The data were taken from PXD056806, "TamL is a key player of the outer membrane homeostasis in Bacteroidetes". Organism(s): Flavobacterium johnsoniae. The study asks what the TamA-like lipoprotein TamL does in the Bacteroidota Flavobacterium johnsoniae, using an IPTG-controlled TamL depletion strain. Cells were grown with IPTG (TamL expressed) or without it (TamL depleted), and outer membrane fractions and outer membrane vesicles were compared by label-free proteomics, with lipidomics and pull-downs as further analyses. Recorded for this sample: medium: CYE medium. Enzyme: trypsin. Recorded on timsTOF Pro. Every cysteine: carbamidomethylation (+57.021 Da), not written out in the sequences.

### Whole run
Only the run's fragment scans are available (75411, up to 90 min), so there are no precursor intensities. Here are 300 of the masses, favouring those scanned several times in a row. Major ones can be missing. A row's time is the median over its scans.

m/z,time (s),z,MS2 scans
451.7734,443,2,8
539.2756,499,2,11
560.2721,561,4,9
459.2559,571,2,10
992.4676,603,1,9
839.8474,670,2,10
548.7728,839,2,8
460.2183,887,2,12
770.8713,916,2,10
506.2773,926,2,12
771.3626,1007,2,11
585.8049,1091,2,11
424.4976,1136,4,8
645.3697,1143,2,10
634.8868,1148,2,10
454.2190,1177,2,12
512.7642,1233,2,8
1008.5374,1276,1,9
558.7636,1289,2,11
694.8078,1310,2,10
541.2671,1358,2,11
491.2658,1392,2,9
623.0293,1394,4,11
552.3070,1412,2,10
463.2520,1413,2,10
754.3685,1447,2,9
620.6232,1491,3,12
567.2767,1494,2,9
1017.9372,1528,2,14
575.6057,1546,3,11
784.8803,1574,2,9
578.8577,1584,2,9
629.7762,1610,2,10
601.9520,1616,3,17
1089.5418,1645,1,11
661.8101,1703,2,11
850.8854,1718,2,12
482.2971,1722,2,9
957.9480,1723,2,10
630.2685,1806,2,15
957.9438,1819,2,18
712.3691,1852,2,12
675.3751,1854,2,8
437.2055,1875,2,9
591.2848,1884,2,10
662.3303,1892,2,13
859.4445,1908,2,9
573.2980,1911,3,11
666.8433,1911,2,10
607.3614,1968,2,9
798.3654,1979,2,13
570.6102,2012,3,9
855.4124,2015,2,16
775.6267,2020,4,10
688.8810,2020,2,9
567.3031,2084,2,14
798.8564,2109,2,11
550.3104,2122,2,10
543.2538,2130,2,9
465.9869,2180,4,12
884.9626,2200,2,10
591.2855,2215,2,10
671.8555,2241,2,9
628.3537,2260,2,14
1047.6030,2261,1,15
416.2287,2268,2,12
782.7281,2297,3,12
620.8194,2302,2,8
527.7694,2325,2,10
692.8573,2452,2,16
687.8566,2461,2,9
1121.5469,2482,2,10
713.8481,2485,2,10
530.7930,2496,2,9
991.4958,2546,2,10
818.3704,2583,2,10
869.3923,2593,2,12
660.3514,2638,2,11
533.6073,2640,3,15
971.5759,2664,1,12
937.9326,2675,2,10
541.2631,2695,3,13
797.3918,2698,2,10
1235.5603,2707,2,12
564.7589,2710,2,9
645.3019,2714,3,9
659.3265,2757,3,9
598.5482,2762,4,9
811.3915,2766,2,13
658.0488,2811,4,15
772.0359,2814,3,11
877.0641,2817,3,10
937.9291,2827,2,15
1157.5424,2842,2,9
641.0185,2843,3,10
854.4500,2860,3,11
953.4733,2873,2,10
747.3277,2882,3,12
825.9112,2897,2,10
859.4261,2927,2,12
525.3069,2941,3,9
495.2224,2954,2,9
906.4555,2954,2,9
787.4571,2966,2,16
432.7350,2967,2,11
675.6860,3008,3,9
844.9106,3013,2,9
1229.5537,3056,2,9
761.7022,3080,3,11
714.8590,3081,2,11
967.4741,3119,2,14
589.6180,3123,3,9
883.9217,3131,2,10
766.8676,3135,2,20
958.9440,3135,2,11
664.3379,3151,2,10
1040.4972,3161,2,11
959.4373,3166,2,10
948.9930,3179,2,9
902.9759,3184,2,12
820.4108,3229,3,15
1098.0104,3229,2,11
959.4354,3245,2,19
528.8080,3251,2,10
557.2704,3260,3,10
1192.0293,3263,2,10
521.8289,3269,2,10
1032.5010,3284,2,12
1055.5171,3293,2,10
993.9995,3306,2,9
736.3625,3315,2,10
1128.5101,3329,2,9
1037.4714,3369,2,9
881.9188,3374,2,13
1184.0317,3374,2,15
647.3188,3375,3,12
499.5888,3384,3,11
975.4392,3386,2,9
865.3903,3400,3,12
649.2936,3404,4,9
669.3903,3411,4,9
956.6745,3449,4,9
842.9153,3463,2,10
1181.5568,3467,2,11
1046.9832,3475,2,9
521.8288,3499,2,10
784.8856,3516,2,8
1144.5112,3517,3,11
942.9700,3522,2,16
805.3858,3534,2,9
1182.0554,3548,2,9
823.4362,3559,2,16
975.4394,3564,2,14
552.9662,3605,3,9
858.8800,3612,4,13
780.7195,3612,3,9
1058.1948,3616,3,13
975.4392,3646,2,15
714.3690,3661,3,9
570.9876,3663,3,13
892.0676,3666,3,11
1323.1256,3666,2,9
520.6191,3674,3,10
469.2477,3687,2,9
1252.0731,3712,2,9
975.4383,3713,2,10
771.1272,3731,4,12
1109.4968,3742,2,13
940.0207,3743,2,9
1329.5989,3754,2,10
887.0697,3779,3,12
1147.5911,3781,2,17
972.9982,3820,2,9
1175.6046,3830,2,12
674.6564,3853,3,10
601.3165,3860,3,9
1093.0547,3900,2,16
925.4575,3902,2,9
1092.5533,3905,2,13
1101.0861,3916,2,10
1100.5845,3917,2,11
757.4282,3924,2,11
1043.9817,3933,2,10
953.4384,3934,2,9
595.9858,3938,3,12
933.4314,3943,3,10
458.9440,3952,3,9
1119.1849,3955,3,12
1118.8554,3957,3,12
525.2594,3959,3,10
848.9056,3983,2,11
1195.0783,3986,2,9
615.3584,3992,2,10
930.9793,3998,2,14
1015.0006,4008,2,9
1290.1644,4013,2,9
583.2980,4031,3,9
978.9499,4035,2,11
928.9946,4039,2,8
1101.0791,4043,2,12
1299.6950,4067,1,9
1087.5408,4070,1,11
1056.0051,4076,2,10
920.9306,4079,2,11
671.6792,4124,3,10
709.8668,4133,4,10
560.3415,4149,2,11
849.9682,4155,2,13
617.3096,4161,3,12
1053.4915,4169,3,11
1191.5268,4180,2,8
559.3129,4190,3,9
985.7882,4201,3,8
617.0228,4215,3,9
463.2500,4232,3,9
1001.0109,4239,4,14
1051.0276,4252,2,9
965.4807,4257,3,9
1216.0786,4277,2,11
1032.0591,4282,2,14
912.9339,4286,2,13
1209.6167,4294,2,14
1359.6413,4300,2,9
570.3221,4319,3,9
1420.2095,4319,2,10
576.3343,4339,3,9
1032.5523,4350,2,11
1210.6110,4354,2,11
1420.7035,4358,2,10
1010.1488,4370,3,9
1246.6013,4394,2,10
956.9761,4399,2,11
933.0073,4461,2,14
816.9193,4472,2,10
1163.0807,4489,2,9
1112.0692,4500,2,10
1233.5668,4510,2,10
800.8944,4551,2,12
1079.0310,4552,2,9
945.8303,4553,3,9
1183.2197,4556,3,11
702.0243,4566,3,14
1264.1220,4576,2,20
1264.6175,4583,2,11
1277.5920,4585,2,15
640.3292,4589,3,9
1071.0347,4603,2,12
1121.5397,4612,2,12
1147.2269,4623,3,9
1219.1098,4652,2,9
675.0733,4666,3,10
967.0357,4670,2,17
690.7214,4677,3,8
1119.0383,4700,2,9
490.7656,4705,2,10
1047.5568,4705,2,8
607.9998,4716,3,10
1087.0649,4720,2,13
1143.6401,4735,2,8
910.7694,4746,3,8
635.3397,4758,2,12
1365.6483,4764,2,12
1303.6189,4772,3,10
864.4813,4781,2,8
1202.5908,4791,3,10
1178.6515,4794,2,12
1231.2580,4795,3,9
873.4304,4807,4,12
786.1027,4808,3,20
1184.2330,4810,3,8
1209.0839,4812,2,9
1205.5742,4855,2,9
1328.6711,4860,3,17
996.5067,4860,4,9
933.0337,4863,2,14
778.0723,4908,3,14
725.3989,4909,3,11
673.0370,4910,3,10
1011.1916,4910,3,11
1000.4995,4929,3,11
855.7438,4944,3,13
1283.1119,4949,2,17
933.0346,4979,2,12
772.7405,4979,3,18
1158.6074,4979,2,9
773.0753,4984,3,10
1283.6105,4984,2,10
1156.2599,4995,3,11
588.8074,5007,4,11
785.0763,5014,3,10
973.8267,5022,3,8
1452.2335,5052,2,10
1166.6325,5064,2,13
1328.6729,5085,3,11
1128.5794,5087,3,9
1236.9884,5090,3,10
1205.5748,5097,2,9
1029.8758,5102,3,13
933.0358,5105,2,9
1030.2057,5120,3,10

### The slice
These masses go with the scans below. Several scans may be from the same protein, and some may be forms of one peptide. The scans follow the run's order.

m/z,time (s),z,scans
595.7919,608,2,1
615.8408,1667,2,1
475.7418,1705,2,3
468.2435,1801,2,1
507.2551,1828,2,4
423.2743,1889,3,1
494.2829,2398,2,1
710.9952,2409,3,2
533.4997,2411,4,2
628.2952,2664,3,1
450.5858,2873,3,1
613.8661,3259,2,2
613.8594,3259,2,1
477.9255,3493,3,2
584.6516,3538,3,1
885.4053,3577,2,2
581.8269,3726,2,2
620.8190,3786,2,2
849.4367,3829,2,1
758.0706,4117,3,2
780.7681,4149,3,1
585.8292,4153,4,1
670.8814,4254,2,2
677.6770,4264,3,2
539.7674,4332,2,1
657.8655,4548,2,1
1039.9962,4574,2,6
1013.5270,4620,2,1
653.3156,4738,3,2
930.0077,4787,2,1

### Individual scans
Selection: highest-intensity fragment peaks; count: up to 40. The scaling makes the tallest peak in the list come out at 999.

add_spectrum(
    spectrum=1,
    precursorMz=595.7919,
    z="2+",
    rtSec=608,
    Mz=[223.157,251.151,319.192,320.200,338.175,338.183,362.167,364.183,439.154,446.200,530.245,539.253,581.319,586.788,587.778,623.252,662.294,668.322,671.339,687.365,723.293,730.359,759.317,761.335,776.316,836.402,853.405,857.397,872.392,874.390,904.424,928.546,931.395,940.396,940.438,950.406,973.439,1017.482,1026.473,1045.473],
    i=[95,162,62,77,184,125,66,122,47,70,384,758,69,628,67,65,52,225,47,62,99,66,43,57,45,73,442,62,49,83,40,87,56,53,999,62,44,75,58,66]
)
Candidate: IHSGQFSDTAK (confidence 99%)
Peak annotations: {"940.44": "y9", "539.25": "y10++", "586.79": "prec-H2O++", "853.41": "y8", "530.25": "y10-H2O++", "668.32": "y6", "251.15": "b2", "338.18": "b3", "223.16": "a2", "1026.47": "b10-H2O", "872.39": "b8", "973.44": "b9"}

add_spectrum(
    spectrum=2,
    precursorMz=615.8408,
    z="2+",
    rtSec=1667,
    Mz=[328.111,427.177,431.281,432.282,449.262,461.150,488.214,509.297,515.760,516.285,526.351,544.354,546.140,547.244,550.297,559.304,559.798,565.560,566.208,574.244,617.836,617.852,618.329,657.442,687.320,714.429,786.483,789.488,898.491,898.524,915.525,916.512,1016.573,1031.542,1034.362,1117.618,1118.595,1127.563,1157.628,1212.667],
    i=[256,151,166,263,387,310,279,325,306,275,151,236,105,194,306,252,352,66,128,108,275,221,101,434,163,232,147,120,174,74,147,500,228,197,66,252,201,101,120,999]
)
Candidate: LSDEEILQKR (confidence 99%)
Peak annotations: {"657.44": "y5", "449.26": "y7-H2O++", "461.15": "int(SDEE)", "550.30": "y9-H2O++", "559.30": "y9++", "544.35": "y4", "898.49": "y7-NH3", "687.32": "b6", "427.18": "b4-H2O", "786.48": "y6", "915.53": "y7", "574.24": "b5"}

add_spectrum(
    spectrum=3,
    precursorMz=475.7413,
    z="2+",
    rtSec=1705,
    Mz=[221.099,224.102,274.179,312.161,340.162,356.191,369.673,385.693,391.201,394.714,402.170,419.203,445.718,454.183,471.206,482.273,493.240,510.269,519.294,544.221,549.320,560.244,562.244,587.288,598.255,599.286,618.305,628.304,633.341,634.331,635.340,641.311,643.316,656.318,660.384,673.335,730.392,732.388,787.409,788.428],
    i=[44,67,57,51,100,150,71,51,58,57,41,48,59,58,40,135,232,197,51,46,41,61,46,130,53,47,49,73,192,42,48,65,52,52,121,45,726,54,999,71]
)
Candidate: YGPNQLMK (confidence 99%)
Peak annotations: {"787.41": "y7", "730.39": "y6", "633.34": "y5", "356.19": "int(NQL)", "340.16": "int(PNQ)", "560.24": "b5", "385.69": "y7-NH3++", "519.29": "y4", "673.34": "b6"}

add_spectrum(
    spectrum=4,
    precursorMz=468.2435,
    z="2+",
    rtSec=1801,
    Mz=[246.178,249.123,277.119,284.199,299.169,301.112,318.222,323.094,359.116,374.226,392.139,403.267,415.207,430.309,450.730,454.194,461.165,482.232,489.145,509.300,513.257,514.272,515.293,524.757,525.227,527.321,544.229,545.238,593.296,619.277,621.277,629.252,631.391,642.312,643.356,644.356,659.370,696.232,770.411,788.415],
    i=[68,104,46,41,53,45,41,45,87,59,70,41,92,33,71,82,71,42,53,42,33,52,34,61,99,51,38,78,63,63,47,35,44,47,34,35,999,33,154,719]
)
Candidate: FEDNIAVK (confidence 99%)
Peak annotations: {"659.37": "y6", "788.42": "y7", "770.41": "y7-H2O", "249.12": "a2", "392.14": "b3", "246.18": "y2", "619.28": "b5", "299.17": "int(NIA)", "527.32": "y5-NH3", "277.12": "b2", "284.20": "int(IAV)", "430.31": "y4"}

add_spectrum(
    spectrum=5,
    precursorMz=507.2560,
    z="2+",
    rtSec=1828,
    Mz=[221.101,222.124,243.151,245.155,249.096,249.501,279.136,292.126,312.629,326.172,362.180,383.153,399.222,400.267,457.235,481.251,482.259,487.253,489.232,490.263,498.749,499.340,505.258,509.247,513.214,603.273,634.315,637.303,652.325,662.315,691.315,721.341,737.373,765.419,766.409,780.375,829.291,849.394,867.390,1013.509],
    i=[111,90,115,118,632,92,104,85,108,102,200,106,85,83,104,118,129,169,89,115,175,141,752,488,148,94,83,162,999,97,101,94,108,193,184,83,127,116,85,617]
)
Candidate: (pyro)-QHLFQTEK (confidence 99%)
Peak annotations: {"652.33": "y5", "505.26": "y4", "249.10": "b2", "509.25": "b4", "362.18": "b3", "637.30": "b5", "481.25": "a4", "490.26": "int(LFQT)", "221.10": "a2", "867.39": "b7", "634.32": "y5-H2O"}

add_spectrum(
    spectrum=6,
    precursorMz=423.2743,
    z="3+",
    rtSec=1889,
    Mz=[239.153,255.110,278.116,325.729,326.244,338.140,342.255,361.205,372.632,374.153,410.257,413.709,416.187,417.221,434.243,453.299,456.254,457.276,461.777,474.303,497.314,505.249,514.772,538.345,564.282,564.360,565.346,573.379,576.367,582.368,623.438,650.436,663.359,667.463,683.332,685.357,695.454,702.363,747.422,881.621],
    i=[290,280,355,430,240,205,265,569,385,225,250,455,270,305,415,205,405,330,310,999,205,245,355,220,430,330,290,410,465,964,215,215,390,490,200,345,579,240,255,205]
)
Candidate: KVRPTIVLVSR (confidence 90%)
Peak annotations: {"474.30": "y4", "582.37": "b5", "695.45": "b6", "667.46": "a6", "573.38": "y5", "457.28": "y4-NH3", "564.36": "b5-H2O", "565.35": "b5-NH3", "326.24": "int(IVL)", "538.35": "b10-H2O++"}

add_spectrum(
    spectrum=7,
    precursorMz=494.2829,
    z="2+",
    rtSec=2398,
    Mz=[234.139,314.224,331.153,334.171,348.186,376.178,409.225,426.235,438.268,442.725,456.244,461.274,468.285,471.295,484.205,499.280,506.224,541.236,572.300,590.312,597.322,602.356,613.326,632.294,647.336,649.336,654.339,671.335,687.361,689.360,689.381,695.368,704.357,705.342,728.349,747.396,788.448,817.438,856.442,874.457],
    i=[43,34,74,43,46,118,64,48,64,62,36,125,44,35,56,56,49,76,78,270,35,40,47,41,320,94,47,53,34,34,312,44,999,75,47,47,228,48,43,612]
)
Candidate: LGLGGITNDK (confidence 90%)
Peak annotations: {"704.36": "y7", "874.46": "y9", "647.34": "y6", "590.31": "y5", "376.18": "y3", "572.30": "y5-H2O", "409.23": "y8++", "817.44": "y8", "856.44": "y9-H2O"}
Probable co-eluting peptide: SIVVELNSK, 2+, precursor 494.79. Ions: y3 348.19, y4 461.27, y6 689.38, y7 788.45

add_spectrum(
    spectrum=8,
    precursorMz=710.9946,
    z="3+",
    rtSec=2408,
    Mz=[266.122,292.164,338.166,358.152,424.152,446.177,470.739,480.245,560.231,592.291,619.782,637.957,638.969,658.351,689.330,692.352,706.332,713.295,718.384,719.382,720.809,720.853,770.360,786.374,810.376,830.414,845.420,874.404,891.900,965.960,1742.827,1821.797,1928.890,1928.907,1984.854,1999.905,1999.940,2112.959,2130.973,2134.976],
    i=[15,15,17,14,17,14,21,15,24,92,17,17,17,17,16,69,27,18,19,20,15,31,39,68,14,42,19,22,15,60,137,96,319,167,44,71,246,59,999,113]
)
Candidate: MAWGNMEKPEQHVGPEYK (confidence 99%)
Peak annotations: {"2130.97": "prec", "1928.89": "y16", "1999.94": "y17", "1742.83": "y15", "1821.80": "b16", "592.29": "y10++", "692.35": "y6", "786.37": "y13++", "1984.85": "b17", "720.85": "y12++", "560.23": "b5", "470.74": "y8-NH3++", "338.17": "y6-NH3++", "292.16": "y2-H2O", "358.15": "int(WGN)"}

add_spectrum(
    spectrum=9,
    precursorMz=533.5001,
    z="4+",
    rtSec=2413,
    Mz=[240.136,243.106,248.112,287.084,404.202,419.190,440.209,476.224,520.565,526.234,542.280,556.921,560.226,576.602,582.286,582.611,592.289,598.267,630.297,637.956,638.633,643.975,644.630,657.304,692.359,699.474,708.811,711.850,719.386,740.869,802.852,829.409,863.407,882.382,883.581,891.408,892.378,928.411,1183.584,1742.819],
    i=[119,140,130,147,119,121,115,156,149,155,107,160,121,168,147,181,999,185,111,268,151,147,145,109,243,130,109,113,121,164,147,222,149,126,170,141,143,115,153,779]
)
Same neutral mass as scan 8, in a different charge state and at about the same time. Recurring here: scan 8's b5, y6, y10++ and y15.
Candidate: MAWGNMEKPEQHVGPEYK (confidence 90%)
Peak annotations: {"592.29": "y10++", "1742.82": "y15", "692.36": "y6", "829.41": "y7", "1183.58": "y10", "863.41": "y15-NH3++", "560.23": "b5", "711.85": "y12-H2O++"}

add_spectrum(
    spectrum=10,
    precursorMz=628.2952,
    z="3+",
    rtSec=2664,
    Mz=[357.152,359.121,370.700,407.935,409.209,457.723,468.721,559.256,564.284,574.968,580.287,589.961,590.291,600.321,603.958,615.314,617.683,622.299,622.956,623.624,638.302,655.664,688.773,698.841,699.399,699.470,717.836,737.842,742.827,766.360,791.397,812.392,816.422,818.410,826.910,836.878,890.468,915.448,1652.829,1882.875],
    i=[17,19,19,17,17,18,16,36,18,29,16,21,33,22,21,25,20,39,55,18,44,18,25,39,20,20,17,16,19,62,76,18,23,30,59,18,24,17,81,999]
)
Candidate: DDAGKKPEEFWNQYR (confidence 99%)
Peak annotations: {"1882.88": "prec", "1652.83": "y13", "791.40": "y12++", "766.36": "y5", "826.91": "y13++", "622.30": "prec-H2O+++", "698.84": "y10++", "559.26": "b10++", "818.41": "y13-NH3++", "615.31": "b6", "359.12": "b4", "580.29": "y4"}

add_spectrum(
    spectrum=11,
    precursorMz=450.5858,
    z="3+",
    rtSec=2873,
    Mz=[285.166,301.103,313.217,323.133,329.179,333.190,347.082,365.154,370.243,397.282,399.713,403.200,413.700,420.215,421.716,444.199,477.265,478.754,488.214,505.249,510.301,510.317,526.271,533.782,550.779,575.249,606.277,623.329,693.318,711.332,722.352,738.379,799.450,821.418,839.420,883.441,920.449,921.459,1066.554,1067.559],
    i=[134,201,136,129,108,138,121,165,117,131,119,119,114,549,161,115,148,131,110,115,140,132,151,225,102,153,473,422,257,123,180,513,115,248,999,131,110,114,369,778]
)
Candidate: LGLGGITNDKFSK (confidence 90%)
Peak annotations: {"839.42": "y7", "420.22": "y7++", "738.38": "y6", "1066.55": "y10", "821.42": "y7-H2O", "533.78": "y10++"}

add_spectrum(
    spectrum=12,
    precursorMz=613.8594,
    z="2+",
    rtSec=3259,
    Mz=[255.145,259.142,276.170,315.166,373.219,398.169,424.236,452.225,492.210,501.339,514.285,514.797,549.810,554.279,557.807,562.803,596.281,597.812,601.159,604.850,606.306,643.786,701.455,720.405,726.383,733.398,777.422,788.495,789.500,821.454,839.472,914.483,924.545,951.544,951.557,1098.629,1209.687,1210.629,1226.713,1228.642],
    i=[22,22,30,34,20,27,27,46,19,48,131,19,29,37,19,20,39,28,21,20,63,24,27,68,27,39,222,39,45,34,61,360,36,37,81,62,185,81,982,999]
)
Candidate: KFYSISLIQK (confidence 90%)
Peak annotations: {"1226.71": "prec", "951.56": "y8", "1098.63": "y9", "839.47": "b7", "501.34": "y4", "788.50": "y7", "821.45": "b7-H2O", "276.17": "b2", "549.81": "y9++", "726.38": "b6", "701.46": "y6", "259.14": "b2-NH3", "604.85": "prec-H2O++"}

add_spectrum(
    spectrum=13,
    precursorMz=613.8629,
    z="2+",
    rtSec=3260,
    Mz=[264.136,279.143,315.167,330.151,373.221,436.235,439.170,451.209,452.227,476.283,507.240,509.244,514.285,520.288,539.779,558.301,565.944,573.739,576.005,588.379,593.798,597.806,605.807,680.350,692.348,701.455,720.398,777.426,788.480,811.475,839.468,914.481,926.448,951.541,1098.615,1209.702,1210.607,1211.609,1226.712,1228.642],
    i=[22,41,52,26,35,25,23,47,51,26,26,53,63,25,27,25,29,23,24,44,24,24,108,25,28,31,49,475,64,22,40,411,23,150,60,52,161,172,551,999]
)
The same precursor as scan 12 and at about the same time. Shared peaks include that scan's b7, y6, y7, y8 and y9.
Candidate: KFYSISLIQK (confidence 90%)
Peak annotations: {"1226.71": "prec", "951.54": "y8", "788.48": "y7", "1098.62": "y9", "509.24": "b4-NH3", "588.38": "y5", "839.47": "b7", "701.46": "y6", "476.28": "y8++", "811.48": "a7"}

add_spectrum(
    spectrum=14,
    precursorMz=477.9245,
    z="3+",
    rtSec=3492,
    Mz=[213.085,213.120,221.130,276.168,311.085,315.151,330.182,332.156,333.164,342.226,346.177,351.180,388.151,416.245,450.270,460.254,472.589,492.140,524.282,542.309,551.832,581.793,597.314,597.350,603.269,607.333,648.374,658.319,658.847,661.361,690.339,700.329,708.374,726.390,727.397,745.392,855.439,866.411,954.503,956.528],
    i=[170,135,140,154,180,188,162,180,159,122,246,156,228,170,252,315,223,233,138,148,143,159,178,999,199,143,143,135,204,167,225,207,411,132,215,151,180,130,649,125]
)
Candidate: KTFTVEEFFKR (confidence 90%)
Peak annotations: {"597.35": "y4", "954.50": "y7", "708.37": "y5-H2O", "460.25": "b4-H2O", "855.44": "y6", "213.12": "b2-NH3", "726.39": "y5"}

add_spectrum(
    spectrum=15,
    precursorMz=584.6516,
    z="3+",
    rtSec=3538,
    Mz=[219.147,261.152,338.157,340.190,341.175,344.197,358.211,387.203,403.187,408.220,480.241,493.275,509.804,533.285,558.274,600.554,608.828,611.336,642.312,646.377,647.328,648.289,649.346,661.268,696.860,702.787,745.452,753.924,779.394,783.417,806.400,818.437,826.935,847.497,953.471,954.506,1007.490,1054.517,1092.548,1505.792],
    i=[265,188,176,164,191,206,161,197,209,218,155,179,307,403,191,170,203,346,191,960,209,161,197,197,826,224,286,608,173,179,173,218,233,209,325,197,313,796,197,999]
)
Candidate: VFLSSKEDTVLLDSAK (confidence 90%)
Peak annotations: {"1505.79": "y14", "646.38": "y6", "696.86": "y13++", "533.29": "y5", "1007.49": "b9", "745.45": "y7", "219.15": "a2", "826.94": "y15++", "818.44": "y15-NH3++", "403.19": "y4-NH3"}

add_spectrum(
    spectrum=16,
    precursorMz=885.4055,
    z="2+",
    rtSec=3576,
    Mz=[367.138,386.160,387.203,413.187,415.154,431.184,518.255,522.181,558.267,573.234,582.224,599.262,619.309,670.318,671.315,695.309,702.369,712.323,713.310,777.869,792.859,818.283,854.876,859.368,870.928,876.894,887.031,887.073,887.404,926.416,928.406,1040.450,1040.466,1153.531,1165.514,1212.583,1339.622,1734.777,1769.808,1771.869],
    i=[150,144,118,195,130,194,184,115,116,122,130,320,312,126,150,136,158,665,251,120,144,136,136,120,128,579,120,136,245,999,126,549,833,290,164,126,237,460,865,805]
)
Candidate: NTNTWLNGSYTDDIR (confidence 99%)
Peak annotations: {"926.42": "y8", "1769.81": "prec", "1040.47": "y9", "712.32": "y12-NH3++", "876.89": "prec-NH3++", "599.26": "b5-H2O", "619.31": "y5", "1153.53": "y10", "1339.62": "y11", "431.18": "b4", "518.26": "y4", "670.32": "y11++", "777.87": "y13++"}

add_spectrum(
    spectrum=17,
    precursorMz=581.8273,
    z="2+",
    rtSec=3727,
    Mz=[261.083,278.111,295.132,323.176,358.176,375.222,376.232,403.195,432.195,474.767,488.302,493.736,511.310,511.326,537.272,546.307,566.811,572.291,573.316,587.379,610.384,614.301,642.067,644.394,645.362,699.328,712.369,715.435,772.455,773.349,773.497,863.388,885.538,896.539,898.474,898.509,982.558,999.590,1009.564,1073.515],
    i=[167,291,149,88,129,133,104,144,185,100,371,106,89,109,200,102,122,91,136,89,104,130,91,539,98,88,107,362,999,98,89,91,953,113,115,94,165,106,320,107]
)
Candidate: YNLGAGVLLDK (confidence 99%)
Peak annotations: {"772.46": "y8", "885.54": "y9", "644.39": "y6", "488.30": "y4", "715.44": "y7", "278.11": "b2", "261.08": "b2-NH3", "982.56": "y10-NH3", "573.32": "prec-NH3++", "375.22": "y3", "999.59": "y10", "587.38": "y5"}

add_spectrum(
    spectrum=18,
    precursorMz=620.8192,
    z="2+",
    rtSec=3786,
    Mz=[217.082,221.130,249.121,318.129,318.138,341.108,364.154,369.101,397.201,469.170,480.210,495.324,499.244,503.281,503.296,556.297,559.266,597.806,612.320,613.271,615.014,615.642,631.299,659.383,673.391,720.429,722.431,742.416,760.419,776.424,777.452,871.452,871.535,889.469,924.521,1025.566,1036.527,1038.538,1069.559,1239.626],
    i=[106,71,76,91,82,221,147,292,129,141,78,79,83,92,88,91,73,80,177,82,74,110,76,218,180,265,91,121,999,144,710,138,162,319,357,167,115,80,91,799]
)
Candidate: GFFESGIELNK (confidence 90%)
Peak annotations: {"760.42": "y7", "889.47": "y8", "673.39": "y6", "871.45": "y8-H2O", "742.42": "y7-H2O", "1036.53": "y9", "503.28": "y4"}

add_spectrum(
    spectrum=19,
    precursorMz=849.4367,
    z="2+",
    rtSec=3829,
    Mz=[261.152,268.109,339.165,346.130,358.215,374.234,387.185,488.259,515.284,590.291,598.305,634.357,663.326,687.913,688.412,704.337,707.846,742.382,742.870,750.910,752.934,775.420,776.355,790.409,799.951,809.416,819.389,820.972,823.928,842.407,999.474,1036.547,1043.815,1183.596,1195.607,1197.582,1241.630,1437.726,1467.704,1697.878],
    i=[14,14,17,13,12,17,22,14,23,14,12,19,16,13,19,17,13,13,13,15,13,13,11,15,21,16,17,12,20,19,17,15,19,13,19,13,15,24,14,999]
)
Candidate: TLDKGFFESGIELNK (confidence 90%)
Peak annotations: {"1697.88": "prec", "1437.73": "b13", "515.28": "b5", "1195.61": "b11", "374.23": "y3", "809.42": "b7", "790.41": "y14-NH3++", "1036.55": "y9", "261.15": "y2", "1183.60": "y10", "742.38": "y13++", "598.31": "b11++"}

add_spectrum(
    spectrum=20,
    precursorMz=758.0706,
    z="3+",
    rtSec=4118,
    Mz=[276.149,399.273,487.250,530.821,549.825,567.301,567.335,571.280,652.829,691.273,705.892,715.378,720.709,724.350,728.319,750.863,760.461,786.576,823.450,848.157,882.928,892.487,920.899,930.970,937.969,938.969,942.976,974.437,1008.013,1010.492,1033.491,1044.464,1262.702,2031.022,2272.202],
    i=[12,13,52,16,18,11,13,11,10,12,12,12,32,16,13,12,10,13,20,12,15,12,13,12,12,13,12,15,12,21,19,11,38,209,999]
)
Candidate: IKGVLDISGIHEFNYVPNEK (confidence 90%)
Peak annotations: {"2272.20": "prec", "2031.02": "y18", "487.25": "y4", "1262.70": "b12", "1010.49": "y8", "567.34": "b11++", "937.97": "y16++"}

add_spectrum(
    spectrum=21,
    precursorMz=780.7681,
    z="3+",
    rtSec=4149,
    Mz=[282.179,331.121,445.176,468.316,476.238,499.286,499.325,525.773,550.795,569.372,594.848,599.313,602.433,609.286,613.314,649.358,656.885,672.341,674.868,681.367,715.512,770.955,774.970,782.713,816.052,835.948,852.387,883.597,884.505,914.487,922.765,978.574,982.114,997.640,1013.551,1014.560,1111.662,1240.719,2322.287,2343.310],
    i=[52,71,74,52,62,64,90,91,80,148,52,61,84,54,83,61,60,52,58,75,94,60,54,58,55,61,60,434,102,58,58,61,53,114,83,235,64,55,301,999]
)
Candidate: TDDLKEVIVSNENPALTIIKK (confidence 90%)
Peak annotations: {"883.60": "y8", "997.64": "y9", "884.51": "y16++", "715.51": "y6", "499.33": "y9++", "602.43": "y5", "1013.55": "b9", "550.80": "b10++", "599.31": "b11-NH3++", "914.49": "b8", "1240.72": "y11", "672.34": "b12++", "282.18": "int(PAL)"}

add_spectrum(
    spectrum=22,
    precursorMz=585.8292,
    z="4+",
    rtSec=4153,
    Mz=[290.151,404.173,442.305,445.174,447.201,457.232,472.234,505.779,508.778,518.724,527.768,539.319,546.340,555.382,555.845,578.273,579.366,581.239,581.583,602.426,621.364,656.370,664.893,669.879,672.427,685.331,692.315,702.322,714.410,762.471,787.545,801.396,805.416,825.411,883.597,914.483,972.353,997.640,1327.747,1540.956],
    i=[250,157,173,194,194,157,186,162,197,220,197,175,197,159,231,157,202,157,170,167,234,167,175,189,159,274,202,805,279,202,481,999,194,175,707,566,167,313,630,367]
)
Same neutral mass as scan 21, at another charge and at about the same time. Recurring here: scan 21's b8, y5, y8 and y9.
Candidate: TDDLKEVIVSNENPALTIIKK (confidence 90%)
Peak annotations: {"801.40": "b7", "702.32": "b6", "883.60": "y8", "1327.75": "y12", "914.48": "b8", "997.64": "y9", "442.31": "y8++", "581.58": "prec-NH3++++", "602.43": "y5"}

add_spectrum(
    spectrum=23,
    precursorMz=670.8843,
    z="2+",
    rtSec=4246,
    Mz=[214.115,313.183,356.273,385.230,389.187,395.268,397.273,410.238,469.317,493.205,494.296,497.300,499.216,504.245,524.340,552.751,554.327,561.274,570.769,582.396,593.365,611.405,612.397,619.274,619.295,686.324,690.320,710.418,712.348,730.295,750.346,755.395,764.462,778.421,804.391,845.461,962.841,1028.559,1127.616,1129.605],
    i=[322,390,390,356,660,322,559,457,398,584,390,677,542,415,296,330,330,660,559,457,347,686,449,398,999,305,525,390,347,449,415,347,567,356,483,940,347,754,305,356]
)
Candidate: NVVAIILGGGQGSR (confidence 90%)
Peak annotations: {"1028.56": "y11", "497.30": "b5", "561.27": "y6", "504.25": "y5", "313.18": "b3", "593.37": "b6-NH3", "214.12": "b2"}

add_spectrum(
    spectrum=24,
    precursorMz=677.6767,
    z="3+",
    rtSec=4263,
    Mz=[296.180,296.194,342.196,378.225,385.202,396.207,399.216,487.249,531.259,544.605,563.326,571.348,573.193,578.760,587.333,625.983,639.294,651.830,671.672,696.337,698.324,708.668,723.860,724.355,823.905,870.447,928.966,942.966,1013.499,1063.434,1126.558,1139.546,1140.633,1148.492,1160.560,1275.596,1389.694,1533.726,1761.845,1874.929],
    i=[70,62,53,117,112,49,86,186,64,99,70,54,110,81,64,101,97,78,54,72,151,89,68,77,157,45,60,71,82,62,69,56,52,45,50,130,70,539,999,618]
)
Candidate: GVLDISGIHEFNYVPNEK (confidence 99%)
Peak annotations: {"1761.85": "y15", "1874.93": "y16", "1533.73": "y13", "487.25": "y4", "823.91": "y14++", "385.20": "b4", "942.97": "b17++", "1389.69": "y11", "723.86": "y12++", "928.97": "y16-H2O++", "1139.55": "y9", "671.67": "prec-H2O+++"}

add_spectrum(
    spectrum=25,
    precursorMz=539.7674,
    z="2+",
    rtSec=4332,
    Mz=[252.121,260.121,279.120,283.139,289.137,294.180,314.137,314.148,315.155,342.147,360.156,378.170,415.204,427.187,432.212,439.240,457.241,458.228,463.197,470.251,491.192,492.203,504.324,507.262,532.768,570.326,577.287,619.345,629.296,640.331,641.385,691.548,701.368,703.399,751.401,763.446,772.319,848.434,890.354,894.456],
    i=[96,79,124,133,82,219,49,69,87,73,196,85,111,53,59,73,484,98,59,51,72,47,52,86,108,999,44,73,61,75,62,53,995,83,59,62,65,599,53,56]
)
Candidate: ETFMIYFK (confidence 99%)
Peak annotations: {"570.33": "y4", "701.37": "y5", "848.43": "y6", "457.24": "y3", "294.18": "y2", "360.16": "b3-H2O", "491.19": "b4-H2O"}

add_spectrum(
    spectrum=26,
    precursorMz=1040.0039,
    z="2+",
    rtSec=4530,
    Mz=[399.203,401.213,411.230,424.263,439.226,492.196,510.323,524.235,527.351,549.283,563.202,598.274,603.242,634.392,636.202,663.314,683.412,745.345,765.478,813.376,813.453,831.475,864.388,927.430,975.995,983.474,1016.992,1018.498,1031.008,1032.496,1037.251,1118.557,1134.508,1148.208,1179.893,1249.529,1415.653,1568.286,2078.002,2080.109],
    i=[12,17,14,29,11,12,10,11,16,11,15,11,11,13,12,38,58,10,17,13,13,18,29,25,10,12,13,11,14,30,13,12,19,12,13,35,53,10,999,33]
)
Candidate: ILGGTIQFDGDVAEDFEPR (confidence 90%)
Peak annotations: {"683.41": "b7", "663.31": "y5", "1249.53": "y11", "424.26": "b5-H2O", "1134.51": "y10", "401.21": "y3", "1031.01": "prec-H2O++", "813.45": "b8-NH3", "983.47": "y18++"}

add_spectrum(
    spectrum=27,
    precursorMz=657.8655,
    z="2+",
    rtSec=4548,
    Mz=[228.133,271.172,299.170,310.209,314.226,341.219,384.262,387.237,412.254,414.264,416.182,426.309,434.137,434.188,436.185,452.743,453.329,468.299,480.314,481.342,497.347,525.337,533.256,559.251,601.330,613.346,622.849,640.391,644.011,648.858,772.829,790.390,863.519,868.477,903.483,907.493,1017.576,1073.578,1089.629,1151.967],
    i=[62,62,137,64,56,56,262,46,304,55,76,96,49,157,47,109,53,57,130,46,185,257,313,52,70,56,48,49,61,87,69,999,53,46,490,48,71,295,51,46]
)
Candidate: AGLGLLGSIVGDDK (confidence 90%)
Peak annotations: {"790.39": "y8", "903.48": "y9", "533.26": "y5", "412.25": "b5", "1073.58": "y11", "384.26": "a5", "525.34": "b6", "434.19": "y4", "299.17": "b4", "648.86": "prec-H2O++", "416.18": "y4-H2O", "228.13": "int(GLG)", "341.22": "int(GLGL)", "613.35": "y13-H2O++"}

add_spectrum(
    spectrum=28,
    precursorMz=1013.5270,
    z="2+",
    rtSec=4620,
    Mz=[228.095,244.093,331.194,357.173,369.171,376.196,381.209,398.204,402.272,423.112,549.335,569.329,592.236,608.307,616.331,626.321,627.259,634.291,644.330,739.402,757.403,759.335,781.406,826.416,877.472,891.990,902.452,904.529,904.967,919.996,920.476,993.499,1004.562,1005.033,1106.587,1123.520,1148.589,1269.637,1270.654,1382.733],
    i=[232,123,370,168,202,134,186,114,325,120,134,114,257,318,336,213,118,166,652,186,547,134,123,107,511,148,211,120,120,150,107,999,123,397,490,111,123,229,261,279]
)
Candidate: TSGLEGVLYIDSQNFAIAK (confidence 90%)
Peak annotations: {"993.50": "y9", "644.33": "b7", "757.40": "b8", "1106.59": "y10", "1005.03": "prec-NH3++", "616.33": "a7", "402.27": "y4", "1382.73": "y12", "228.10": "b3-H2O", "1269.64": "y11", "626.32": "b7-H2O", "902.45": "b9-H2O", "739.40": "b8-H2O", "549.34": "y5", "1148.59": "b11", "920.48": "b9"}

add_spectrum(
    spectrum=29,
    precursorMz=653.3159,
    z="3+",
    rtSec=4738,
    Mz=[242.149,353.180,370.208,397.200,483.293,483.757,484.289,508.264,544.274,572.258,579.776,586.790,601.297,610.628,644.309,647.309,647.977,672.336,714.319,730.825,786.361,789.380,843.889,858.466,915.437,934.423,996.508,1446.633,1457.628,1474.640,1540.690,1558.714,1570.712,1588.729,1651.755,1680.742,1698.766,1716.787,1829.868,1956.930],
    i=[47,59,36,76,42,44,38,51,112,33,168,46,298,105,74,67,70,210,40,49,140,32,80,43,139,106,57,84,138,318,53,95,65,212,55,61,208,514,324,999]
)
Candidate: no peptide assigned

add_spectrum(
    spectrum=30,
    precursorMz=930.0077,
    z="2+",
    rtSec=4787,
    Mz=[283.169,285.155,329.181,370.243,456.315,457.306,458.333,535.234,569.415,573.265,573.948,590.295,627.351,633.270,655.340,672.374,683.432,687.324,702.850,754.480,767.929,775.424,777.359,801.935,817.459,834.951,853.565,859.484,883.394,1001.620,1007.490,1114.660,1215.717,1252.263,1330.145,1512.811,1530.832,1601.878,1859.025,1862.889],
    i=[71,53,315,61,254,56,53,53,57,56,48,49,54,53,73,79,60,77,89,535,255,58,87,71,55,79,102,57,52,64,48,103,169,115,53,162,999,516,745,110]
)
Candidate: GSIAPSMTNFVANLPLVK (confidence 90%)
Peak annotations: {"1530.83": "y14", "754.48": "y7", "1601.88": "y15", "329.18": "b4", "456.32": "y4", "1215.72": "y11", "1512.81": "y14-H2O", "1114.66": "y10", "853.57": "y8", "683.43": "y6", "285.16": "int(VAN)"}

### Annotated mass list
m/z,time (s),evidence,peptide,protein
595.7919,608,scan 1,IHSGQFSDTAK,D-lactate dehydrogenase (Cytochrome) (A5FAF2)
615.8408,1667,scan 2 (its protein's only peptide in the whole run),LSDEEILQKR,trmH (rests on one peptide)
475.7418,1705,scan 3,YGPNQLMK,Carboxypeptidase-like regulatory domain-containing protein (A5FMF7)
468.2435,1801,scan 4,FEDNIAVK,Carboxypeptidase-like regulatory domain-containing protein (A5FMF7)
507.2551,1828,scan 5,(pyro)-QHLFQTEK,Carboxypeptidase-like regulatory domain-containing protein (A5FMF7)
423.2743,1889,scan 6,KVRPTIVLVSR,Carboxypeptidase-like regulatory domain-containing protein (A5FMF7)
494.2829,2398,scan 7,LGLGGITNDK,Carboxypeptidase-like regulatory domain-containing protein (A5FMF7)
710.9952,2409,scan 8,MAWGNMEKPEQHVGPEYK,Carboxypeptidase-like regulatory domain-containing protein (A5FMF7)
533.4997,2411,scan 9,MAWGNMEKPEQHVGPEYK,Carboxypeptidase-like regulatory domain-containing protein (A5FMF7)
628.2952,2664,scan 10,DDAGKKPEEFWNQYR,Carboxypeptidase-like regulatory domain-containing protein (A5FMF7)
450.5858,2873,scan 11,LGLGGITNDKFSK,Carboxypeptidase-like regulatory domain-containing protein (A5FMF7)
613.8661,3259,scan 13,KFYSISLIQK,Carboxypeptidase-like regulatory domain-containing protein (A5FMF7)
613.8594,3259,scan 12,KFYSISLIQK,Carboxypeptidase-like regulatory domain-containing protein (A5FMF7)
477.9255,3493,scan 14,KTFTVEEFFKR,D-lactate dehydrogenase (Cytochrome) (A5FAF2)
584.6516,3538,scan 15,VFLSSKEDTVLLDSAK,Uncharacterized protein (A0A1M5W4S8)
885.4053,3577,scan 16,NTNTWLNGSYTDDIR,Carboxypeptidase-like regulatory domain-containing protein (A5FMF7)
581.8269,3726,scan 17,YNLGAGVLLDK,Carboxypeptidase-like regulatory domain-containing protein (A5FMF7)
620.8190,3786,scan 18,GFFESGIELNK,Carboxypeptidase-like regulatory domain-containing protein (A5FMF7)
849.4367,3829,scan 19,TLDKGFFESGIELNK,Carboxypeptidase-like regulatory domain-containing protein (A5FMF7)
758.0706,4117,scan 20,IKGVLDISGIHEFNYVPNEK,Carboxypeptidase-like regulatory domain-containing protein (A5FMF7)
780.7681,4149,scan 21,TDDLKEVIVSNENPALTIIKK,Carboxypeptidase-like regulatory domain-containing protein (A5FMF7)
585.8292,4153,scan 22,TDDLKEVIVSNENPALTIIKK,Carboxypeptidase-like regulatory domain-containing protein (A5FMF7)
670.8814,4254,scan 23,NVVAIILGGGQGSR,Glucose-1-phosphate adenylyltransferase (A0A1M5V2U2)
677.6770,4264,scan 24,GVLDISGIHEFNYVPNEK,Carboxypeptidase-like regulatory domain-containing protein (A5FMF7)
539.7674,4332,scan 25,ETFMIYFK,Carboxypeptidase-like regulatory domain-containing protein (A5FMF7)
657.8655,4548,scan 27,AGLGLLGSIVGDDK,D-lactate dehydrogenase (Cytochrome) (A5FAF2)
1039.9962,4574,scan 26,ILGGTIQFDGDVAEDFEPR,Carboxypeptidase-like regulatory domain-containing protein (A5FMF7)
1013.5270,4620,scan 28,TSGLEGVLYIDSQNFAIAK,Carboxypeptidase-like regulatory domain-containing protein (A5FMF7)
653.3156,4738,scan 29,unknown,-
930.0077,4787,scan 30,GSIAPSMTNFVANLPLVK,D-lactate dehydrogenase (Cytochrome) (A5FAF2)

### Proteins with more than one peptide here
- Scans 1, 14, 27 and 30: 4 peptides of D-lactate dehydrogenase (Cytochrome) (Fjoh_4811, A5FAF2). These scans cover residues 389-402, 677-694, 837-847 and 854-864 of its 971 residues.
- Scans 3, 4, 5, 6, 7, 8, 9, 10, 11, 12, 13, 16, 17, 18, 19, 20, 21, 22, 24, 25, 26 and 28: 19 peptides of Carboxypeptidase-like regulatory domain-containing protein (Fjoh_0576, A5FMF7). These scans cover residues 84-114, 182-189, 267-274, 281-299, 304-323, 345-363, 401-415, 477-489, 508-533, 751-794 and 807-822 of its 831 residues.